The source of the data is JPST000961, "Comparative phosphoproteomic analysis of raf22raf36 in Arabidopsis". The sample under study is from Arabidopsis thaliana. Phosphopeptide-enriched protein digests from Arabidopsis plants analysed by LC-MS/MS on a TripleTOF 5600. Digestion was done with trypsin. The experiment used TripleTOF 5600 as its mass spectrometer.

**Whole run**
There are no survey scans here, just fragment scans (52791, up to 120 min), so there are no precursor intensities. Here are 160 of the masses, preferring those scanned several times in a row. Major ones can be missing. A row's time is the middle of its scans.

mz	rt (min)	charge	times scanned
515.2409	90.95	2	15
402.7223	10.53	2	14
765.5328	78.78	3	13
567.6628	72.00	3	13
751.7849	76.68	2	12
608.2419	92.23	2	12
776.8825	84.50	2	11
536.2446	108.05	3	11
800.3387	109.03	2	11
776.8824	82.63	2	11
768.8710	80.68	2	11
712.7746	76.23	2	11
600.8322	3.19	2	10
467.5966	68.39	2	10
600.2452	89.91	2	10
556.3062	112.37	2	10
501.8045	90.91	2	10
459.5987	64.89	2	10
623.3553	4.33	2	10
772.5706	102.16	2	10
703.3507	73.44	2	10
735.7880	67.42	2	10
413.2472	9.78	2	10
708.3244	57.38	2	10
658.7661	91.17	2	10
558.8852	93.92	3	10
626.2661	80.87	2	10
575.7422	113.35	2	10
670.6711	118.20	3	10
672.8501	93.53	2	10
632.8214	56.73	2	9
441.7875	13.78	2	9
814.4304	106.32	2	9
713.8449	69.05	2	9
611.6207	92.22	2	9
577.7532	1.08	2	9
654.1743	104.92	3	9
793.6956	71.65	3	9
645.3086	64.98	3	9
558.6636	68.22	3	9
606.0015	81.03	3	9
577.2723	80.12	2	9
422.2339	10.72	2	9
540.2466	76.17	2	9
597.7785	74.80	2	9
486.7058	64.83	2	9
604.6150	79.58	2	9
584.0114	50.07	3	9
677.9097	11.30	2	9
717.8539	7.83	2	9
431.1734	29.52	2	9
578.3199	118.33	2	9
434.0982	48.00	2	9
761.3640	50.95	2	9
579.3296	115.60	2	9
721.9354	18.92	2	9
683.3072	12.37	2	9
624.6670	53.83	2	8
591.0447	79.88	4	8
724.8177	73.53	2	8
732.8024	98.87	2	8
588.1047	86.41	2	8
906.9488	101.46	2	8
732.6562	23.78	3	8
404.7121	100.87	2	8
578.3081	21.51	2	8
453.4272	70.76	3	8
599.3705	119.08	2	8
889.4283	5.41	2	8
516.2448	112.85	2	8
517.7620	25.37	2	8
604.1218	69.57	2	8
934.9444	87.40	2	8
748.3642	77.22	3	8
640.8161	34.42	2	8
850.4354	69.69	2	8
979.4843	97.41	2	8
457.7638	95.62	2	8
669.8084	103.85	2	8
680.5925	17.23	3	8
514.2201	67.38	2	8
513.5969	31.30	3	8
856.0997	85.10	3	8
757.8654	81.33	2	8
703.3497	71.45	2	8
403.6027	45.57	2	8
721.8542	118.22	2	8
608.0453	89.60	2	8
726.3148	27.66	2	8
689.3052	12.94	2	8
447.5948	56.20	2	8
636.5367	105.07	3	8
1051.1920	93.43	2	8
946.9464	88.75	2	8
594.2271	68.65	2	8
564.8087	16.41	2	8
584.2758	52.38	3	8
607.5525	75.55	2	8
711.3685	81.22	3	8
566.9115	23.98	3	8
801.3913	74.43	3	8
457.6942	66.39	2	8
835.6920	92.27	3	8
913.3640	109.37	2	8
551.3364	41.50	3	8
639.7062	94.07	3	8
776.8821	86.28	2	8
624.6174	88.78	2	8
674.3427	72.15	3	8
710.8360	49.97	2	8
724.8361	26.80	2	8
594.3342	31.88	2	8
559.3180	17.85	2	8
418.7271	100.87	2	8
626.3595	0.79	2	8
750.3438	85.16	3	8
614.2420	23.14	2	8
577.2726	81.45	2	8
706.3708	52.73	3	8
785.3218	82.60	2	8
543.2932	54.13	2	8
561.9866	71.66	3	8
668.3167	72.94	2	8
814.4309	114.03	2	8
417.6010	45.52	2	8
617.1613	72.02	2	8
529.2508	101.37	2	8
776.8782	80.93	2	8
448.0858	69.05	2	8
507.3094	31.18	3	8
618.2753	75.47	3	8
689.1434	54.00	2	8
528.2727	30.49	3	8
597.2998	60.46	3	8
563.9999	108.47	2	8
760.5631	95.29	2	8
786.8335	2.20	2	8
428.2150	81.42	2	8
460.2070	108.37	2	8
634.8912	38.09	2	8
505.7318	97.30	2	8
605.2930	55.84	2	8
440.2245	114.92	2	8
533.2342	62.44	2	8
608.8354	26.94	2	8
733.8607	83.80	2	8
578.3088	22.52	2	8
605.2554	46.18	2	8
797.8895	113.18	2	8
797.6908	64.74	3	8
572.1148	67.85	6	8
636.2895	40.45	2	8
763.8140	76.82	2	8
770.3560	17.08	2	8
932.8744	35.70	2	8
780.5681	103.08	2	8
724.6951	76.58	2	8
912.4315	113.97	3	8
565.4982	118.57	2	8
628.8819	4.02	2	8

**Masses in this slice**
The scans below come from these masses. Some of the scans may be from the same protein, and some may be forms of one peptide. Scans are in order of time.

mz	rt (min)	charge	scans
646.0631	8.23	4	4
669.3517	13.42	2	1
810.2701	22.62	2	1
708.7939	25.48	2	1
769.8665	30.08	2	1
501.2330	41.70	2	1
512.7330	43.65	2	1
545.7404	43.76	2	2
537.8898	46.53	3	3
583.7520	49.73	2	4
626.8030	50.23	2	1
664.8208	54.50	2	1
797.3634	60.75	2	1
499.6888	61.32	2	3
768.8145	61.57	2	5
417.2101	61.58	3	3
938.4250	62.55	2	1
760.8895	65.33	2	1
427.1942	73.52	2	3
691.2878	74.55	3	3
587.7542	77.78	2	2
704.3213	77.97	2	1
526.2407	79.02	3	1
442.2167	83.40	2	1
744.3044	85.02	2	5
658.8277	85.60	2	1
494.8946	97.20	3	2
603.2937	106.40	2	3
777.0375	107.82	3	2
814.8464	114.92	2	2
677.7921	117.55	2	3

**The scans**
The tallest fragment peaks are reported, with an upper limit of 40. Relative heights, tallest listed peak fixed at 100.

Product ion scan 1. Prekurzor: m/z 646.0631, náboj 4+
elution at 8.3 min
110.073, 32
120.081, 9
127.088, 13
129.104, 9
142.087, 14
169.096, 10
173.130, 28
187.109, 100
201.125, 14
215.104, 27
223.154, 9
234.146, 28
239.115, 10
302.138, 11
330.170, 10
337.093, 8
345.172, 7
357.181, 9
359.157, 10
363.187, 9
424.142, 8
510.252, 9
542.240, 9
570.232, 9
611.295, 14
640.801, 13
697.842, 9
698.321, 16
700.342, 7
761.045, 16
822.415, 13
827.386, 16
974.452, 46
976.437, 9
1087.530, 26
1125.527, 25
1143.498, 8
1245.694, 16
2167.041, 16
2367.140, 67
Peptide: DVSIENLHQGYTHIFESTFESK
Match confidence: 0.90
Other candidates: none in contention
Source protein: Stress-response A/B barrel domain-containing protein HS1 (HS1, Q9LUV2)
Ion assignments: y2 = 234.146, y3 = 363.187, y4 = 510.252, y5 = 611.295, y7 = 827.386, y8 = 974.452, y9 = 1087.530, y18 = 2167.041, y20 = 2367.140, b2 = 215.104, b3 = 302.138, y1-H2O = 129.104, y3-H2O = 345.172, a2 = 187.109, internal SI-CO = 173.130, internal SI = 201.125, internal TH = 239.115, internal SIE = 330.170, internal IEN = 357.181, imm(H) = 110.073, imm(F) = 120.081

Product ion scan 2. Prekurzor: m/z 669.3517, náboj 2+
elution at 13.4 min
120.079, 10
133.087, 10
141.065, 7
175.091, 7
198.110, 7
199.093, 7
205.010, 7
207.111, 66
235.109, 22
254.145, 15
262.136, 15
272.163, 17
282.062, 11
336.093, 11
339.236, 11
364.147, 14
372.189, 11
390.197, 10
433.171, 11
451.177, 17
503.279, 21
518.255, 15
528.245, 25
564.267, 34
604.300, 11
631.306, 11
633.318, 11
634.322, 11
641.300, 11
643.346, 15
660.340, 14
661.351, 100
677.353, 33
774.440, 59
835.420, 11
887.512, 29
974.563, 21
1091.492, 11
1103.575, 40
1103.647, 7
Peptide: SFESLLGTLQDK
Match confidence: 0.99
Other candidates: none in contention
Source protein: Transaldolase (AN1_LOCUS22108, A0A654G0W2)
Ion assignments: y2 = 262.136, y3 = 390.197, y4 = 503.279, y6 = 661.351, y7 = 774.440, y8 = 887.512, y9 = 974.563, y10 = 1103.575, b2 = 235.109, b3 = 364.147, b4 = 451.177, b5 = 564.267, b6 = 677.353, b8 = 835.420, y3-H2O = 372.189, y6-H2O = 643.346, b4-H2O = 433.171, a2 = 207.111, precursor-H2O^2 = 660.340, imm(F) = 120.079

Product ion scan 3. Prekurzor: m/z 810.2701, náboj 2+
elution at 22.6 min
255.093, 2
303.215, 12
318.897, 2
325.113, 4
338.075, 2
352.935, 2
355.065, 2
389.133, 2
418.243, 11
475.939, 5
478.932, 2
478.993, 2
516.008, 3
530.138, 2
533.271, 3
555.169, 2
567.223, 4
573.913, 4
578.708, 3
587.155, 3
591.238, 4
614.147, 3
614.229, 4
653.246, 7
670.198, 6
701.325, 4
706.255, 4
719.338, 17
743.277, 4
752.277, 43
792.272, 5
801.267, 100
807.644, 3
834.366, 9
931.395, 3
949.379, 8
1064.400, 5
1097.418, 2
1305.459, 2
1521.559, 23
Peptide: ESGDS(+79.97)DDDGEDDRK
Match confidence: 0.99
Other candidates: none in contention
Source protein: Nuclear cap-binding protein subunit 2 (CBP20, Q9XFD1)
Ion assignments: y2 = 303.215, y3 = 418.243, y4 = 533.271, y6 = 719.338, y7 = 834.366, y8 = 949.379, b4 = 389.133, y6-H2O = 701.325, y8-H2O = 931.395, y10-H3PO4^2 = 567.223, y12-H3PO4^2 = 653.246, precursor-H2O^2 = 801.267

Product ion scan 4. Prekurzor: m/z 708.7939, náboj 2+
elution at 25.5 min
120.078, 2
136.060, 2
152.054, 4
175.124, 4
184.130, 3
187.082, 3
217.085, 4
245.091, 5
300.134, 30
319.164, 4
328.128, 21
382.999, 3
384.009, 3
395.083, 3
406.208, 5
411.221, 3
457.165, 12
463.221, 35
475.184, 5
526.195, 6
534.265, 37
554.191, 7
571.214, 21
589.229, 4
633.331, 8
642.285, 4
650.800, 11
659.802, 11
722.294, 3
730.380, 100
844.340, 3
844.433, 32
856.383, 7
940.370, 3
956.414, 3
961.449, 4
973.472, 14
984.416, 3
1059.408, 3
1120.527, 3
Peptide: ES(+79.97)FENPVAGSGSR
Match confidence: 0.99
Other candidates: none in contention
Source protein: SH3 domain-containing protein (TASH3, F4IL68)
Ion assignments: y4 = 406.208, y5 = 463.221, y6 = 534.265, y7 = 633.331, y8 = 730.380, y9 = 844.433, y10 = 973.472, y11 = 1120.527, b4-H3PO4 = 475.184, b5-H3PO4 = 589.229, b8-H3PO4 = 856.383, precursor-H3PO4^2 = 659.802, imm(F) = 120.078

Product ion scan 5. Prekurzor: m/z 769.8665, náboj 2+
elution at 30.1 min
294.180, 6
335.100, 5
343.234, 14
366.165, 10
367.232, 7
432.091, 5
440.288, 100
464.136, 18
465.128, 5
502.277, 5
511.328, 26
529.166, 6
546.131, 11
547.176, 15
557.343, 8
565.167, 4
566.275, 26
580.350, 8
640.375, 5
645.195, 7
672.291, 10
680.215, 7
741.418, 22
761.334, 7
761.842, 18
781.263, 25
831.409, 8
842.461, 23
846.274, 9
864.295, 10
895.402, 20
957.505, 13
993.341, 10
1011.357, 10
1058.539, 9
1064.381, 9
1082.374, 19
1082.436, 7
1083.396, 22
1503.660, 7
Peptide: AQVT(+79.97)TDTTEAPPVK selected as M+1
Match confidence: 0.95
Other candidates: none in contention
Source protein: Ferredoxin--NADP reductase, leaf isozyme 1, chloroplastic (LFNR1, Q9FKW6)
Ion assignments: y3 = 343.234, y4 = 440.288, y5 = 511.328, y6 = 640.375, y7 = 741.418, y8 = 842.461, y9 = 957.505, y10 = 1058.539, internal PPV = 294.180

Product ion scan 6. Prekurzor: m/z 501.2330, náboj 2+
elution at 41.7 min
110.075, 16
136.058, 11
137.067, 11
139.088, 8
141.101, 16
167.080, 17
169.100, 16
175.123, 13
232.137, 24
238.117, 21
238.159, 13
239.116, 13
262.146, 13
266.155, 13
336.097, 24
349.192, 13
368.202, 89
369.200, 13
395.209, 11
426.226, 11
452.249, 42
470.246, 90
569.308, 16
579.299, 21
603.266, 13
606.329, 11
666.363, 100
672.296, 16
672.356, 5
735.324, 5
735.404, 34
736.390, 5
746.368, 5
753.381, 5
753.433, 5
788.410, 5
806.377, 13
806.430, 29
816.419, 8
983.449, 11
Peptide: PAS(+79.97)PVTHGR
Match confidence: 0.99
Other candidates: none in contention
Source protein: Eukaryotic translation initiation factor 4G (EIF4G, Q76E23)
Ion assignments: y2 = 232.137, y3 = 369.200, y4 = 470.246, y5 = 569.308, y6 = 666.363, b2 = 169.100, b3 = 336.097, y7-H3PO4^2 = 368.202, y8-H3PO4 = 806.430, b3-H3PO4 = 238.117, b7-H3PO4 = 672.356, a2 = 141.101, precursor-H3PO4^2 = 452.249

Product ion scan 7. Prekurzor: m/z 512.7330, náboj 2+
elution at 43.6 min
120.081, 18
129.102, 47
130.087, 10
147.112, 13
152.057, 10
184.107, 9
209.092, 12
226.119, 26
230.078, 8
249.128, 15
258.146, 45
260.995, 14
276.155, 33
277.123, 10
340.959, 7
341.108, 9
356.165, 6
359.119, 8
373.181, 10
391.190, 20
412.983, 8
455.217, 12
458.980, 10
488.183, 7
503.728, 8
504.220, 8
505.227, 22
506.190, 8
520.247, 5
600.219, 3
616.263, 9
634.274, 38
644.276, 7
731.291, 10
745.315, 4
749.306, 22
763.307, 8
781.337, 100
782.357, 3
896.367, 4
Peptide: DKFENDEK
Match confidence: 0.99
Other candidates: none in contention
Source protein: Small ribosomal subunit protein bTHXc (RPS31, O80439)
Ion assignments: y1 = 147.112, y2 = 276.155, y3 = 391.190, y4 = 505.227, y6 = 781.337, y7^2 = 455.217, b4 = 520.247, b5 = 634.274, b6 = 749.306, y1-H2O = 129.102, y1-NH3 = 130.087, y2-H2O = 258.146, b2-H2O = 226.119, b3-H2O = 373.181, b5-H2O = 616.263, b6-H2O = 731.291, precursor-H2O^2 = 503.728, precursor-NH3^2 = 504.220, internal ND = 230.078, internal END-H2O = 341.108, internal END = 359.119, internal FEND = 506.190, imm(F) = 120.081

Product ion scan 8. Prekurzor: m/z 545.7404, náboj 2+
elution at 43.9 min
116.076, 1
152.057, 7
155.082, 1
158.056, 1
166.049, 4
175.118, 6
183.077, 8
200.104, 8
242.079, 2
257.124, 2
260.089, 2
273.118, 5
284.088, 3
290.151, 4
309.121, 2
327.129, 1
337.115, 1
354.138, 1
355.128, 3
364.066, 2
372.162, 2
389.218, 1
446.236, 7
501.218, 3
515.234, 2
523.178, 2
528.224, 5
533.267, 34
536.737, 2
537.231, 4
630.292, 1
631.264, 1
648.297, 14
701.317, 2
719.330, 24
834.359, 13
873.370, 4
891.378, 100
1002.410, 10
Peptide: AQGDADSGVDR
Match confidence: 0.99
Other candidates: none in contention
Source protein: Small ribosomal subunit protein eS21z (RPS21B, Q9M337) (or a close relative)
Ion assignments: y1 = 175.118, y2 = 290.151, y3 = 389.218, y4 = 446.236, y5 = 533.267, y6 = 648.297, y7 = 719.330, y8 = 834.359, y9 = 891.378, b2 = 200.104, b3 = 257.124, y2-NH3 = 273.118, y6-H2O = 630.292, y6-NH3 = 631.264, y7-H2O = 701.317, y9-H2O = 873.370, y10-NH3 = 1002.410, y10-H2O^2 = 501.218, b2-NH3 = 183.077, b4-H2O = 354.138, b4-NH3 = 355.128, precursor-H2O^2 = 536.737, precursor-NH3^2 = 537.231, internal DSG-H2O = 242.079, internal DSG = 260.089

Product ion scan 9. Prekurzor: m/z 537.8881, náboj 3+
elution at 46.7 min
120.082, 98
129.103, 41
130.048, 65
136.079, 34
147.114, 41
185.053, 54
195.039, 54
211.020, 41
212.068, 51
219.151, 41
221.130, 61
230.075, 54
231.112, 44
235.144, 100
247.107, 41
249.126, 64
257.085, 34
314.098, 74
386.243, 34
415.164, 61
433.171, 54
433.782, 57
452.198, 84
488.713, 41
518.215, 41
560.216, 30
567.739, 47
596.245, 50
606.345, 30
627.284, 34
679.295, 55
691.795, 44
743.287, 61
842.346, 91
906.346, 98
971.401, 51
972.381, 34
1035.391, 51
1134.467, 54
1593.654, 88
Peptide: DNTFVYM(+15.99)C(+305.07)GLK
Match confidence: 0.35
Other candidates: none of these [0.65]
Source protein: Ferredoxin--NADP reductase, leaf isozyme 1, chloroplastic (LFNR1, Q9FKW6) (or a close relative), if the peptide is right
Ion assignments: y1 = 147.114, y6 = 1035.391, y7 = 1134.467, y7^2 = 567.739, y9^2 = 691.795, b2 = 230.075, y1-H2O = 129.103, y6-CH4SO = 971.401, b2-H2O = 212.068, b3-NH3 = 314.098, imm(F) = 120.082

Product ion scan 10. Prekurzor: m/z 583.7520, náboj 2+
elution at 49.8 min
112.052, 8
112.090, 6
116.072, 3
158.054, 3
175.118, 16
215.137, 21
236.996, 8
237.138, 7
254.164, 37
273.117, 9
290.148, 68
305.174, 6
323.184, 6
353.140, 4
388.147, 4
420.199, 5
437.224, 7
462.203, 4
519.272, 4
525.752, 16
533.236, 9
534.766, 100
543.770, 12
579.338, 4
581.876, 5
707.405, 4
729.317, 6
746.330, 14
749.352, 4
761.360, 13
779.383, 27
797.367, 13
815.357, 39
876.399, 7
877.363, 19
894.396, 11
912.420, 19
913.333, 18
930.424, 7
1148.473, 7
Peptide: RPS(+79.97)NVAGDDR
Match confidence: 0.98
Other candidates: none in contention
Source protein: Eukaryotic translation initiation factor 4G (EIF4G, Q76E23)
Ion assignments: y1 = 175.118, y2 = 290.148, y4 = 462.203, y5 = 533.236, y7 = 746.330, y8 = 913.333, b2 = 254.164, b8 = 877.363, y2-NH3 = 273.117, y3-NH3 = 388.147, y7-NH3 = 729.317, y8-H3PO4 = 815.357, y9-H3PO4 = 912.420, b2-NH3 = 237.138, b3-H3PO4 = 323.184, b4-H3PO4 = 437.224, b8-H3PO4 = 779.383, b9-H3PO4 = 894.396, precursor-H3PO4^2 = 534.766

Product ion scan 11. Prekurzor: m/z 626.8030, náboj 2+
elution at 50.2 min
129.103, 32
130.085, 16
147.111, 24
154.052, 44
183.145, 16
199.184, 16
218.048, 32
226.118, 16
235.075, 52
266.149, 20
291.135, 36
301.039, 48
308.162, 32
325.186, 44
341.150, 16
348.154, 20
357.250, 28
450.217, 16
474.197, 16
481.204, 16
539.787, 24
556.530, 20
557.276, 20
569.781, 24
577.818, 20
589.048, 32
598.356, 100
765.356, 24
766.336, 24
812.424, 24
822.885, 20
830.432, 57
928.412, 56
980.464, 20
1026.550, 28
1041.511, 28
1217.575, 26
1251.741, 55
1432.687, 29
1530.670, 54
Peptide: NPIYS(+79.97)PGSPIK
Match confidence: 0.99
Other candidates: none in contention
Source protein: Trafficking protein particle complex subunit (At1g51160, A0A384KVJ5)
Ion assignments: y1 = 147.111, y3 = 357.250, y6 = 598.356, y7 = 765.356, y8 = 928.412, y9 = 1041.511, y10^2 = 569.781, b3 = 325.186, y1-H2O = 129.103, y1-NH3 = 130.085, y8-H3PO4 = 830.432, b3-NH3 = 308.162, b5-H3PO4 = 557.276, precursor-H3PO4^2 = 577.818

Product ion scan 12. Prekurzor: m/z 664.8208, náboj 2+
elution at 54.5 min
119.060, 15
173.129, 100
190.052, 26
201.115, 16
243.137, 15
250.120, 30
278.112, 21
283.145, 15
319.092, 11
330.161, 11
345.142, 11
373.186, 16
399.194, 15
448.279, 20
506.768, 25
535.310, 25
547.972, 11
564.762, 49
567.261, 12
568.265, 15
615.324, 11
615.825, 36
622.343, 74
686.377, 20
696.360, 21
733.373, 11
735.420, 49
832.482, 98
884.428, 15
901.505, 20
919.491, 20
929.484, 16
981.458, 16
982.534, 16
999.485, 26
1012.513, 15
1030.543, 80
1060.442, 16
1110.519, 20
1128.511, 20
Peptide: SIES(+79.97)PLSSSTLK
Match confidence: 0.99
Other candidates: none in contention
Source protein: Beta-amylase 8 (BAM8, Q9FH80)
Ion assignments: y4 = 448.279, y5 = 535.310, y6 = 622.343, y7 = 735.420, y8 = 832.482, y9 = 999.485, y10 = 1128.511, y10^2 = 564.762, b3 = 330.161, y9-H3PO4 = 901.505, y9-H2O = 981.458, y10-H3PO4 = 1030.543, y10-H2O = 1110.519, b4-H3PO4 = 399.194, b7-H3PO4 = 696.360, a2 = 173.129, precursor-H3PO4^2 = 615.825

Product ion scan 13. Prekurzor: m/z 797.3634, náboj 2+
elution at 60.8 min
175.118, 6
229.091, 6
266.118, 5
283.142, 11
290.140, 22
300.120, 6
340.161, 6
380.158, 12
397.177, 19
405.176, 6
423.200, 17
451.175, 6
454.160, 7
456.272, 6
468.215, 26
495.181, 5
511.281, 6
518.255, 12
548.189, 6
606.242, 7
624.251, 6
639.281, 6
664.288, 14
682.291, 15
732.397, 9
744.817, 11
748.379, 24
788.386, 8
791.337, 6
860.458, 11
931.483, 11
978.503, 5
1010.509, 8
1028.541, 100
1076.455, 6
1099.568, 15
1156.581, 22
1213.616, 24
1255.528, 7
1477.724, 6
Peptide: S(+79.97)VNGGAPAQTILDDR
Match confidence: 0.99
Other candidates: none in contention
Source protein: Dynein light chain (DL4005W, Q84VW0)
Ion assignments: y1 = 175.118, y2 = 290.140, y3 = 405.176, y4 = 518.255, y6 = 732.397, y7 = 860.458, y8 = 931.483, y9 = 1028.541, y10 = 1099.568, y11 = 1156.581, y12 = 1213.616, y9-H2O = 1010.509, b3-H3PO4 = 283.142, b4-H3PO4 = 340.161, b5-H3PO4 = 397.177, b6-H3PO4 = 468.215, b6-H2O = 548.189, b11-H3PO4 = 978.503, precursor-H3PO4^2 = 748.379, internal NGG = 229.091

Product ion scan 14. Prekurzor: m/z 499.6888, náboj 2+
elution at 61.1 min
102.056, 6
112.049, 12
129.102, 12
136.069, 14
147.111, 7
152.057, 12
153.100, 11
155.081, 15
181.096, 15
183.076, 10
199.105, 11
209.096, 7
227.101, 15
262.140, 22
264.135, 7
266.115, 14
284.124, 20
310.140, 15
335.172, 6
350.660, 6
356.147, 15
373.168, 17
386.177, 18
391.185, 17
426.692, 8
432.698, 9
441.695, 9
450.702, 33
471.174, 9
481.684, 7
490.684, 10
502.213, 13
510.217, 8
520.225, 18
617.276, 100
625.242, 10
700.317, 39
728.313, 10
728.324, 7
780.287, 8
Peptide: (+42.01)-SAT(+79.97)PEEDK
Match confidence: 0.85
Other candidates: (+42.01)-S(+79.97)ATPEEDK [0.10]
Source protein: Small ubiquitin-related modifier 2 (SUMO2, Q9FLP6)
Ion assignments (first sequence): y1 = 147.111, y2 = 262.140, y3 = 391.185, y4 = 520.225, y5 = 617.276, y1-H2O = 129.102, y3-H2O = 373.168, y4-H2O = 502.213, y6-H3PO4 = 700.317, y6-H2O = 780.287, y6-H3PO4^2 = 350.660, y7-H3PO4^2 = 386.177, b2-H2O = 183.076, b3-H3PO4 = 284.124, b5-H3PO4 = 510.217, a1 = 102.056, precursor-H3PO4^2 = 450.702, precursor-H2O^2 = 490.684, internal PE = 227.101, internal PEE = 356.147, internal PEED = 471.174

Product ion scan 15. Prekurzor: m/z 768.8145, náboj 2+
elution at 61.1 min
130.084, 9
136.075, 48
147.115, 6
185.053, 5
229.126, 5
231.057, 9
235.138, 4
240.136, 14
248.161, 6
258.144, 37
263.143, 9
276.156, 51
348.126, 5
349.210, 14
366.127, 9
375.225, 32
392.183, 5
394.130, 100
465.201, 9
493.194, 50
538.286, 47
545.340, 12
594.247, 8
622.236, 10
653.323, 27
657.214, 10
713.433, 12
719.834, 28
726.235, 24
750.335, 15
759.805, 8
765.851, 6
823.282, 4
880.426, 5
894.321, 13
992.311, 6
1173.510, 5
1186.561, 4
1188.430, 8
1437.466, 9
Peptide: HDDSSDS(+79.97)PAPVTTK
Match confidence: 0.98
Other candidates: none in contention
Source protein: H/ACA ribonucleoprotein complex subunit 4 (CBF5, Q9LD90)
Ion assignments: y1 = 147.115, y2 = 248.161, y3 = 349.210, y5 = 545.340, y7 = 713.433, y8 = 880.426, b6 = 657.214, b9 = 992.311, b11 = 1188.430, y12-H3PO4 = 1186.561, b7-H3PO4 = 726.235, b8-H3PO4 = 823.282, b9-H3PO4 = 894.321, precursor-H3PO4^2 = 719.834, precursor-H2O^2 = 759.805

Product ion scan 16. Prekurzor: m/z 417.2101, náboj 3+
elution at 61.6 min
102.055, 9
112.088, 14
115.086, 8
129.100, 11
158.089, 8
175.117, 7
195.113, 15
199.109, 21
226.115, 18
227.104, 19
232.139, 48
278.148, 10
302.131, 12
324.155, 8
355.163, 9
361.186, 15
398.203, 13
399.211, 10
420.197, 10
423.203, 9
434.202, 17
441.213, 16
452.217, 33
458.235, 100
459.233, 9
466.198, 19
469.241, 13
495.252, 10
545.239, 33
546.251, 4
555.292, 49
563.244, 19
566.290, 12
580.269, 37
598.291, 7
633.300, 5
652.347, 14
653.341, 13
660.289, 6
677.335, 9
Peptide: EDKPQPPPEGR
Match confidence: 0.99
Other candidates: none in contention
Source protein: L-ascorbate peroxidase 1, cytosolic (APX1, Q05431)
Ion assignments: y1 = 175.117, y2 = 232.139, y3 = 361.186, y4 = 458.235, y5 = 555.292, y5^2 = 278.148, y6 = 652.347, b5 = 598.291, y4-NH3 = 441.213, b3-H2O = 355.163, b4-H2O = 452.217, b4-NH3^2 = 227.104, b5-H2O = 580.269, b6-H2O = 677.335, a1 = 102.055, internal PP = 195.113, internal PPE = 324.155, internal DKPQ = 469.241, imm(R-NH3) = 112.088

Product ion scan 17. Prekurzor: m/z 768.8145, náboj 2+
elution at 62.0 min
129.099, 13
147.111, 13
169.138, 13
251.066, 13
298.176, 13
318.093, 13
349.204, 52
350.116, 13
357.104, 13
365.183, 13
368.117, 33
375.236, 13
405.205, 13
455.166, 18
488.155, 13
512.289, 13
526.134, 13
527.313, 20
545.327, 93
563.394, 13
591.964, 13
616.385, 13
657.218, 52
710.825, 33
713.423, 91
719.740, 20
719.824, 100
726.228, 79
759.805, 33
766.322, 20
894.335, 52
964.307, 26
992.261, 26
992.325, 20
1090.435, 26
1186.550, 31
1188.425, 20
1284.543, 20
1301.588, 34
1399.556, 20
Same precursor as scan 15. Recurring here: that scan's b6, b11, y1, y3, y5 and y7.
Peptide: HDDSSDS(+79.97)PAPVTTK
Match confidence: 0.95
Other candidates: none in contention
Source protein: H/ACA ribonucleoprotein complex subunit 4 (CBF5, Q9LD90)
Ion assignments: y1 = 147.111, y3 = 349.204, y5 = 545.327, y7 = 713.423, y12 = 1284.543, y13 = 1399.556, b3 = 368.117, b6 = 657.218, b11 = 1188.425, y5-H2O = 527.313, y12-H3PO4 = 1186.550, y13-H3PO4 = 1301.588, b3-H2O = 350.116, b7-H3PO4 = 726.228, b9-H3PO4 = 894.335, b11-H3PO4 = 1090.435, precursor-H3PO4^2 = 719.824, precursor-H2O^2 = 759.805, internal PVT = 298.176, internal DDS = 318.093

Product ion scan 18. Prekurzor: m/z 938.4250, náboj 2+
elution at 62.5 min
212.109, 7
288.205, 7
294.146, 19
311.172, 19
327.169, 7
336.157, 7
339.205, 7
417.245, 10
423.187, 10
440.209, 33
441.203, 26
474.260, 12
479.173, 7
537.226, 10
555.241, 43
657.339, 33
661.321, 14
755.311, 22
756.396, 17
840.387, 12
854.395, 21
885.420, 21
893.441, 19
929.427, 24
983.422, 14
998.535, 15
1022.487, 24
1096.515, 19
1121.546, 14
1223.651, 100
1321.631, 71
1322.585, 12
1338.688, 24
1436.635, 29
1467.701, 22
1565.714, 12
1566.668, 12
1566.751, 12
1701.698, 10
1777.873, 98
Peptide: NPVEDPQLEVGGS(+79.97)GEIR
Match confidence: 0.99
Other candidates: none in contention
Source protein: Protein CROWDED NUCLEI 3 (CRWN3, Q9CA42)
Ion assignments: y2 = 288.205, y3 = 417.245, y4 = 474.260, y7 = 755.311, y9 = 983.422, y10 = 1096.515, y12 = 1321.631, y12^2 = 661.321, y13 = 1436.635, y14 = 1565.714, b3 = 311.172, b4 = 440.209, b5 = 555.241, b8 = 893.441, b9 = 1022.487, b10 = 1121.546, y7-H3PO4 = 657.339, y8-H3PO4 = 756.396, y10-H3PO4 = 998.535, y12-H3PO4 = 1223.651, y13-H3PO4 = 1338.688, y14-H3PO4 = 1467.701, y15-H3PO4 = 1566.751, b3-NH3 = 294.146, b4-NH3 = 423.187, b5-H2O = 537.226, precursor-H2O^2 = 929.427, internal PQL = 339.205

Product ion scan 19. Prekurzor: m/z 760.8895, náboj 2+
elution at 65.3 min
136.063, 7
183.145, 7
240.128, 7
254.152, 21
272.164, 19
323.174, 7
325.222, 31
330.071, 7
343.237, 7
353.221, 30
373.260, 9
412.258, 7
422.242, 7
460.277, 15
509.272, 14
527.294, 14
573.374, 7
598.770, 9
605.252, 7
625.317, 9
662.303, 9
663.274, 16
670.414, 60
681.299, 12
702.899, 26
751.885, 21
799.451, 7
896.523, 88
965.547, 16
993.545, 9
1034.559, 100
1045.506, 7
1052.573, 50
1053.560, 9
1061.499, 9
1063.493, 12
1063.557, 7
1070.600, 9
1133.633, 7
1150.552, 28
Peptide: LGTVSS(+79.97)PEPISVVR
Match confidence: 0.98
Other candidates: none in contention
Source protein: Bidirectional sugar transporter SWEET11 (SWEET11, Q9SMM5)
Ion assignments: y3 = 373.260, y5 = 573.374, y8 = 896.523, y10 = 1150.552, y11^2 = 625.317, b3 = 272.164, b10 = 1061.499, y9-H3PO4 = 965.547, y9-H2O = 1045.506, y10-H3PO4 = 1052.573, b3-H2O = 254.152, b4-H2O = 353.221, b6-H3PO4 = 527.294, precursor-H2O^2 = 751.885

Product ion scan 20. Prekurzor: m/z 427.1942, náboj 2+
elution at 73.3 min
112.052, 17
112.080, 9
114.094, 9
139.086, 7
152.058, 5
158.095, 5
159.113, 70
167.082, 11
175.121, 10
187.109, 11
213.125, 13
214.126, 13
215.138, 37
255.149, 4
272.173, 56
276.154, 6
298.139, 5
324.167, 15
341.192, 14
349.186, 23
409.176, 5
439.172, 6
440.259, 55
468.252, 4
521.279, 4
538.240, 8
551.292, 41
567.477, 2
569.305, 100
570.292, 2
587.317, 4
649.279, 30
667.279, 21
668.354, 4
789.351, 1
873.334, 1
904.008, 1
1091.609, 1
Peptide: SVEVS(+79.97)PR
Match confidence: 0.99
Other candidates: none in contention
Source protein: Serine/arginine-rich SC35-like splicing factor SCL30 (SCL30, Q8L3X8)
Ion assignments: y1 = 175.121, y2 = 272.173, y3 = 439.172, y4 = 538.240, y5 = 667.279, b2 = 187.109, y1-NH3 = 158.095, y2-NH3 = 255.149, y3-H3PO4 = 341.192, y4-H3PO4 = 440.259, y5-H3PO4 = 569.305, y5-H2O = 649.279, b3-H2O = 298.139, a2 = 159.113

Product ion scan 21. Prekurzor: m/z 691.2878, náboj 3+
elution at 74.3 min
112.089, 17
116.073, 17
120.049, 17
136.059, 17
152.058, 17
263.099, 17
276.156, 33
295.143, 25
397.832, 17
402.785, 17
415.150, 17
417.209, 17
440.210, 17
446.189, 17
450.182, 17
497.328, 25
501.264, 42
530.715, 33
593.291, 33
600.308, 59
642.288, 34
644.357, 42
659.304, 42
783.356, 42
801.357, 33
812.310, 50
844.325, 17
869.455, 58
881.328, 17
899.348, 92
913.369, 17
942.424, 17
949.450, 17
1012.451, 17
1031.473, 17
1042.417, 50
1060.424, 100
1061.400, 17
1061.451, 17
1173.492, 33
Peptide: STEGSSHASSEISGSS(+79.97)PQEK
Match confidence: 0.75
Other candidates: STEGSSHASSEISGS(+79.97)SPQEK [0.10]
Source protein: Eukaryotic translation initiation factor 4G (EIF4G, Q76E23)
Ion assignments (first sequence): y2 = 276.156, y4 = 501.264, y7 = 812.310, y8 = 899.348, y8^2 = 450.182, y9 = 1012.451, b11 = 1060.424, b11^2 = 530.715, b12 = 1173.492, y8-H2O = 881.328, b10-H2O = 913.369, b11-H2O = 1042.417

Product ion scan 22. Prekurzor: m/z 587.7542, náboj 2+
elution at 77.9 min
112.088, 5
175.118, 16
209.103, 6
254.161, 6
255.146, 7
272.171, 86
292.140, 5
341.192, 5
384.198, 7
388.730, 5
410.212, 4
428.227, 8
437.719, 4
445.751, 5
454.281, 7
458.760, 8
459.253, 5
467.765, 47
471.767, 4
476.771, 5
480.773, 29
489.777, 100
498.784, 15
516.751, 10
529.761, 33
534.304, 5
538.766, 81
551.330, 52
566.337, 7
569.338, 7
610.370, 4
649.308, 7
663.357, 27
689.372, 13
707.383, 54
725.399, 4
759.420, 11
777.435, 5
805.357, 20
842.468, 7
Peptide: TTS(+79.97)RPIS(+79.97)PR
Match confidence: 0.45
Other candidates: T(+79.97)TSRPIS(+79.97)PR [0.45]; TT(+79.97)SRPIS(+79.97)PR [0.10]
Source protein: Uncharacterized protein At4g15545 (At4g15545, Q93W28)
Ion assignments (first sequence): y1 = 175.118, y2 = 272.171, y5 = 649.308, y2-H2O = 254.161, y2-NH3 = 255.146, y3-H3PO4 = 341.192, y4-H3PO4 = 454.281, y5-H3PO4 = 551.330, y7-H3PO4^2 = 437.719, b4-H3PO4 = 428.227, b7-H3PO4 = 805.357, precursor-H3PO4^2 = 538.766, imm(R-NH3) = 112.088

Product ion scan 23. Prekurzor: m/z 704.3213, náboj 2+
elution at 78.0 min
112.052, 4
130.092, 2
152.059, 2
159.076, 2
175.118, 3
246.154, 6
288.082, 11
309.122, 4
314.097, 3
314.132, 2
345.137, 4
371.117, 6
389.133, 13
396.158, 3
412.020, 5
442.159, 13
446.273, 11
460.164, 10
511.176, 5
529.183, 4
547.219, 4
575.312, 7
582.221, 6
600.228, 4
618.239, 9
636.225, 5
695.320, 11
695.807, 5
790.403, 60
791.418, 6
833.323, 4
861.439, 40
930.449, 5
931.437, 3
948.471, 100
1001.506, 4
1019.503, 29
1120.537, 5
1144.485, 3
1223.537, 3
Peptide: DGDTASASQETVAR
Match confidence: 0.99
Other candidates: none in contention
Source protein: 26S proteasome non-ATPase regulatory subunit 4 homolog (RPN10, P55034)
Ion assignments: y1 = 175.118, y2 = 246.154, y4 = 446.273, y5 = 575.312, y7 = 790.403, y8 = 861.439, y9 = 948.471, y10 = 1019.503, b3 = 288.082, b4 = 389.133, b5 = 460.164, b7 = 618.239, b9 = 833.323, y9-H2O = 930.449, y9-NH3 = 931.437, y10-H2O = 1001.506, b4-H2O = 371.117, b5-H2O = 442.159, b6-H2O = 529.183, b7-H2O = 600.228, b12-H2O = 1144.485, precursor-H2O^2 = 695.320, precursor-NH3^2 = 695.807, internal AS = 159.076, internal SQE = 345.137

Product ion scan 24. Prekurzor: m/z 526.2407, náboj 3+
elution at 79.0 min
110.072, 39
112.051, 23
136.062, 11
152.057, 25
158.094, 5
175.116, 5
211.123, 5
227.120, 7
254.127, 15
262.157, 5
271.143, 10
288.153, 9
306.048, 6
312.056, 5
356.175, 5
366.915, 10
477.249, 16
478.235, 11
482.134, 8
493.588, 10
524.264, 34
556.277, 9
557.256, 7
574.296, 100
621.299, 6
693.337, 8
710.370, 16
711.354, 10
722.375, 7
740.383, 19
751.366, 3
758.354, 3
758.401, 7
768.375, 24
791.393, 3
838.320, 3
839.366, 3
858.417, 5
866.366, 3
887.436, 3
Peptide: NRPSS(+79.97)PFHPSQSR
Match confidence: 0.80
Other candidates: NRPS(+79.97)SPFHPSQSR [0.20]
Source protein: Phospholipase-like protein (PEARLI 4) family protein (C24_LOCUS8322, A0A5S9WZT4)
Ion assignments (first sequence): y1 = 175.116, y4 = 477.249, y5 = 574.296, y6 = 711.354, y6^2 = 356.175, y7 = 858.417, y8^2 = 478.235, b7 = 866.366, y1-NH3 = 158.094, y5-H2O = 556.277, y6-H2O = 693.337, b2-NH3 = 254.127, b5-H3PO4 = 524.264, b6-H3PO4 = 621.299, b7-H3PO4 = 768.375, precursor-H3PO4^3 = 493.588, imm(H) = 110.072

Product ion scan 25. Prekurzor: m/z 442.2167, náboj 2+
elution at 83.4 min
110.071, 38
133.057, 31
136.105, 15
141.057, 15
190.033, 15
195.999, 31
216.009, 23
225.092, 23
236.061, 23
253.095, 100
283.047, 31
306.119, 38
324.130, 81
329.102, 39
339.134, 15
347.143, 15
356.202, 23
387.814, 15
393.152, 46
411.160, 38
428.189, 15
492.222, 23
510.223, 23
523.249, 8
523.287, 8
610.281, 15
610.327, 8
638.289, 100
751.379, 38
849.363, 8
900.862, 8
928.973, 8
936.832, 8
Peptide: DHASVQLN
Match confidence: 0.99
Other candidates: none in contention
Source protein: Small ribosomal subunit protein eS21z (RPS21B, Q9M337) (or a close relative)
Ion assignments: b2 = 253.095, b3 = 324.130, b4 = 411.160, b5 = 510.223, b6 = 638.289, b7 = 751.379, b3-H2O = 306.119, b4-H2O = 393.152, b5-H2O = 492.222, imm(H) = 110.071

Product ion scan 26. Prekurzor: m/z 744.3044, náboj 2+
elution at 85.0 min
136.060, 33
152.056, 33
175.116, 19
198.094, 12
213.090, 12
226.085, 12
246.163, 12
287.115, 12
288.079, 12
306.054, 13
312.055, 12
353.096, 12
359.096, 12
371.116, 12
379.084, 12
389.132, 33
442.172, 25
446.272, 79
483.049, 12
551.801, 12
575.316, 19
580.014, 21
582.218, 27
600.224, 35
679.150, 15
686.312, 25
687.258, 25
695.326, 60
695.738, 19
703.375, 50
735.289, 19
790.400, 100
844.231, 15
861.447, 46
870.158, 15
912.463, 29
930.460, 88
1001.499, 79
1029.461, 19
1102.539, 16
Relative to scan 23, the neutral mass is about 79.97 Da heavier. Shared peaks include scan 23's b3, b4, y1, y4, y5, y7 and y8.
Peptide: DGDTAS(+79.97)ASQETVAR
Match confidence: 0.99
Other candidates: none in contention
Source protein: 26S proteasome non-ATPase regulatory subunit 4 homolog (RPN10, P55034)
Ion assignments: y1 = 175.116, y4 = 446.272, y5 = 575.316, y6 = 703.375, y7 = 790.400, y8 = 861.447, b3 = 288.079, b4 = 389.132, y9-H3PO4 = 930.460, y10-H3PO4 = 1001.499, y11-H3PO4 = 1102.539, b4-H2O = 371.116, b7-H3PO4 = 600.224, b8-H3PO4 = 687.258, precursor-H3PO4^2 = 695.326, precursor-H2O^2 = 735.289

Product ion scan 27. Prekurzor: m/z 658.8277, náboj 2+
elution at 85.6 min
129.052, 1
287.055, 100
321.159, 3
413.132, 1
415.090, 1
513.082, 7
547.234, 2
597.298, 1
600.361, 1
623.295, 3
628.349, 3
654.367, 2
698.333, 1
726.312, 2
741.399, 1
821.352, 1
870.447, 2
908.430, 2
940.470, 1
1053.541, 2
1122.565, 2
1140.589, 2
Peptide: LTPPGS(+79.97)PPILSAS
Match confidence: 0.55
Other candidates: LT(+79.97)PPGSPPILSAS [0.10]; none of these [0.35]
Source protein: Uncharacterized protein At4g15545 (At4g15545, Q93W28), if the peptide is right
Ion assignments (first sequence): y9 = 908.430, b9 = 940.470, b10 = 1053.541, b11 = 1140.589, b11-H2O = 1122.565

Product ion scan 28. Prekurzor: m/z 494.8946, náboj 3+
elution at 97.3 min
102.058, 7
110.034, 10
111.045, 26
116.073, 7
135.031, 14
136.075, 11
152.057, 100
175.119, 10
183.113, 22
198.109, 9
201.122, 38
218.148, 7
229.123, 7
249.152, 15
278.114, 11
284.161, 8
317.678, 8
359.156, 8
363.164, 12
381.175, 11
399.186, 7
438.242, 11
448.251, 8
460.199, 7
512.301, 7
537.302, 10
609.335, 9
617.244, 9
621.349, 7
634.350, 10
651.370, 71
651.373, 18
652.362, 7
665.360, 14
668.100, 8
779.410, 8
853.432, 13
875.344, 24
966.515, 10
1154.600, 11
Peptide: KDDEESGGGLGGYAK
Match confidence: 0.99
Other candidates: none in contention
Source protein: Nodulin-related protein 2 (At1g13930, Q9XI93)
Ion assignments: y2 = 218.148, y4 = 438.242, y7 = 665.360, y9 = 779.410, b3 = 359.156, b5 = 617.244, b9 = 875.344, y2-NH3 = 201.122, internal GGY = 278.114, imm(Y) = 136.075

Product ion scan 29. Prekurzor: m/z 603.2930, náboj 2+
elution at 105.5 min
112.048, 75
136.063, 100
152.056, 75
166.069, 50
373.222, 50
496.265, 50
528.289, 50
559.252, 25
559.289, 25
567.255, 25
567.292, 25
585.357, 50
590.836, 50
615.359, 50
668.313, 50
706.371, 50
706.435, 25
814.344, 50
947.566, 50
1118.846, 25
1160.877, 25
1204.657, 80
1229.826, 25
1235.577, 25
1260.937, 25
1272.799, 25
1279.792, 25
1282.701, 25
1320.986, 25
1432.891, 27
Peptide: no reliable match

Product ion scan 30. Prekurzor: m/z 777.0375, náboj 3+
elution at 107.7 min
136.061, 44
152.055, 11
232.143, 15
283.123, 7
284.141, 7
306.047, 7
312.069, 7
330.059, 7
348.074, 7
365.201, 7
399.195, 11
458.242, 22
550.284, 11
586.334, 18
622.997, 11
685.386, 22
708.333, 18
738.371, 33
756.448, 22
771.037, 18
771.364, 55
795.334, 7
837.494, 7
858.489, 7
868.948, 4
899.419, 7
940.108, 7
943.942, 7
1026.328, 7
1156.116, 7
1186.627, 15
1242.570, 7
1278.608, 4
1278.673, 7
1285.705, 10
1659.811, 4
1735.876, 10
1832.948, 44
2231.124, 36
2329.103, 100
Peptide: ESLS(+79.97)PGQQHVSQNTAVKPEGR
Match confidence: 0.75
Other candidates: ES(+79.97)LSPGQQHVSQNTAVKPEGR [0.15]
Source protein: C-terminal binding protein AN (AN, O23702)
Ion assignments (first sequence): y2 = 232.143, y4 = 458.242, y5 = 586.334, y6 = 685.386, y7 = 756.448, y11 = 1186.627, y12 = 1285.705, y16 = 1735.876, y17 = 1832.948, b4-H3PO4 = 399.195, precursor-H2O^3 = 771.037, precursor-NH3^3 = 771.364, precursor = 2329.103

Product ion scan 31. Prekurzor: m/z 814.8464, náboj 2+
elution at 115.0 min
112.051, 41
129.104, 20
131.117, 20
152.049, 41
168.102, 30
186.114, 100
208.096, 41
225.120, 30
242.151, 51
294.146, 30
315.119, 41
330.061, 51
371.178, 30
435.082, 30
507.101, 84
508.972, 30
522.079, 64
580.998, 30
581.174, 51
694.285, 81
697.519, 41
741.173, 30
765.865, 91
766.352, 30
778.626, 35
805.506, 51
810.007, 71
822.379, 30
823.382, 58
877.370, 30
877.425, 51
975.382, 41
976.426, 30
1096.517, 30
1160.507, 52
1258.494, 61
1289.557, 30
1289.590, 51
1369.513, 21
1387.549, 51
Peptide: IQEGPEGSLQS(+79.97)EM(+15.99)K
Match confidence: 0.80
Other candidates: IQEGPEGS(+79.97)LQSEM(+15.99)K [0.10]
Source protein: Protein CROWDED NUCLEI 3 (CRWN3, Q9CA42)
Ion assignments (first sequence): y2 = 294.146, y8 = 975.382, y11 = 1258.494, y12 = 1387.549, y12^2 = 694.285, b2 = 242.151, y8-H3PO4 = 877.425, y11-H3PO4 = 1160.507, y12-H3PO4 = 1289.557, y12-H2O = 1369.513, b2-NH3 = 225.120, precursor-H3PO4^2 = 765.865

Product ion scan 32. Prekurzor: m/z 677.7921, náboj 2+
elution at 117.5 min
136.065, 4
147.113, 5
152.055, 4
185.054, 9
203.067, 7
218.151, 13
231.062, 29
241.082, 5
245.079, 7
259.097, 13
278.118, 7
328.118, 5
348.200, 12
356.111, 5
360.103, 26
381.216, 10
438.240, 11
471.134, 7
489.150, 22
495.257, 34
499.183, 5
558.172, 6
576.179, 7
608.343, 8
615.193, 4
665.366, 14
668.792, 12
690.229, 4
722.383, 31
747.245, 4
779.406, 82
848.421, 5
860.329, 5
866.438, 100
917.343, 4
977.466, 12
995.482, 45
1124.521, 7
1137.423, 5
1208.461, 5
Relative to scan 28, the neutral mass is about 128.09 Da lighter. The peaks in common include scan 28's y2, y4, y7 and y9. Moved by the same mass: scan 28's b3 to 231.062 (b2 here), b5 to 489.150 (b4 here), b9 to 747.245 (b8 here).
Peptide: DDEESGGGLGGYAK
Match confidence: 0.99
Other candidates: none in contention
Source protein: Nodulin-related protein 2 (At1g13930, Q9XI93)
Ion assignments: y1 = 147.113, y2 = 218.151, y3 = 381.216, y4 = 438.240, y5 = 495.257, y6 = 608.343, y7 = 665.366, y8 = 722.383, y9 = 779.406, y10 = 866.438, y11 = 995.482, y12 = 1124.521, b2 = 231.062, b3 = 360.103, b4 = 489.150, b5 = 576.179, b7 = 690.229, b8 = 747.245, b9 = 860.329, b10 = 917.343, b12 = 1137.423, b13 = 1208.461, y10-H2O = 848.421, y11-H2O = 977.466, b4-H2O = 471.134, b5-H2O = 558.172, b6-H2O = 615.193, a2 = 203.067, precursor-H2O^2 = 668.792, internal DE = 245.079

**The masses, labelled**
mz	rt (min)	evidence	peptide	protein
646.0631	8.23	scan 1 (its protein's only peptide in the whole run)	DVSIENLHQGYTHIFESTFESK	HS1 (rests on one peptide)
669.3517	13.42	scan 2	SFESLLGTLQDK	Transaldolase (A0A654G0W2)
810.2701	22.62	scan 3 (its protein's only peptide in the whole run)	ESGDS(+79.97)DDDGEDDRK	CBP20 (rests on one peptide)
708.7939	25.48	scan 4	ES(+79.97)FENPVAGSGSR	TASH3
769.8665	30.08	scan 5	AQVT(+79.97)TDTTEAPPVK selected as M+1	LFNR1
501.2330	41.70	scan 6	PAS(+79.97)PVTHGR	EIF4G
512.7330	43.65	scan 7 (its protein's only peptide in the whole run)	DKFENDEK	RPS31 (rests on one peptide)
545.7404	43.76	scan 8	AQGDADSGVDR	RPS21B (or a close relative)
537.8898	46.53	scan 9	DNTFVYM(+15.99)C(+305.07)GLK (only a guess)	LFNR1 (or a close relative), if the peptide is right
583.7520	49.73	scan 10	RPS(+79.97)NVAGDDR	EIF4G
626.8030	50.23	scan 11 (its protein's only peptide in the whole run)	NPIYS(+79.97)PGSPIK	Trafficking protein particle complex subunit (A0A384KVJ5) (rests on one peptide)
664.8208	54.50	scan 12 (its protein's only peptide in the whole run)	SIES(+79.97)PLSSSTLK	BAM8 (rests on one peptide)
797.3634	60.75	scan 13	S(+79.97)VNGGAPAQTILDDR	Dynein light chain (Q84VW0)
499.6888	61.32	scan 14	(+42.01)-SAT(+79.97)PEEDK (site uncertain)	SUMO2
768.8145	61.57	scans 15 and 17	HDDSSDS(+79.97)PAPVTTK	CBF5
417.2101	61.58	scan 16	EDKPQPPPEGR	APX1
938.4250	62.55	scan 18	NPVEDPQLEVGGS(+79.97)GEIR	CRWN3
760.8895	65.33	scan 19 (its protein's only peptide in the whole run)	LGTVSS(+79.97)PEPISVVR	SWEET11 (rests on one peptide)
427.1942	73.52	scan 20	SVEVS(+79.97)PR	SCL30
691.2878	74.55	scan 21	STEGSSHASSEISGSS(+79.97)PQEK (site uncertain)	EIF4G
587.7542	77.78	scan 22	TTS(+79.97)RPIS(+79.97)PR (site uncertain)	At4g15545
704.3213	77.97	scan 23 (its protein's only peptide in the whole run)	DGDTASASQETVAR	RPN10 (rests on one peptide)
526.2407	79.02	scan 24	NRPSS(+79.97)PFHPSQSR (site uncertain)	Phospholipase-like protein (PEARLI 4) family protein (A0A5S9WZT4)
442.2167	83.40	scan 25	DHASVQLN	RPS21B (or a close relative)
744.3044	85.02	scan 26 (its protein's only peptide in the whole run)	DGDTAS(+79.97)ASQETVAR	RPN10 (rests on one peptide)
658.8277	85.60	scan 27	LTPPGS(+79.97)PPILSAS (uncertain)	At4g15545, if the peptide is right
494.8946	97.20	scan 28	KDDEESGGGLGGYAK	At1g13930
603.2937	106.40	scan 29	unknown	-
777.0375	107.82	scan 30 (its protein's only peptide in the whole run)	ESLS(+79.97)PGQQHVSQNTAVKPEGR (site uncertain)	AN (rests on one peptide)
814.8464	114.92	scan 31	IQEGPEGSLQS(+79.97)EM(+15.99)K (site uncertain)	CRWN3
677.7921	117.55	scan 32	DDEESGGGLGGYAK	At1g13930

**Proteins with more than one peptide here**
- Scans 6, 10 and 21: 3 peptides of Eukaryotic translation initiation factor 4G (EIF4G, Q76E23). These scans cover residues 697-716, 983-992 and 1477-1485 of its 1727 residues.
- Scans 8 and 25: 2 peptides of Small ribosomal subunit protein eS21z (RPS21B, Q9M337). These scans cover residues 28-35 and 60-70 of its 82 residues. Each could also come from a close relative.
- Scans 18 and 31: 2 peptides of Protein CROWDED NUCLEI 3 (CRWN3, Q9CA42). These scans cover residues 836-849 and 1025-1041 of its 1085 residues.
- Scans 28 and 32: 2 peptides of Nodulin-related protein 2 (At1g13930, Q9XI93). These scans cover residues 134-148 of its 155 residues.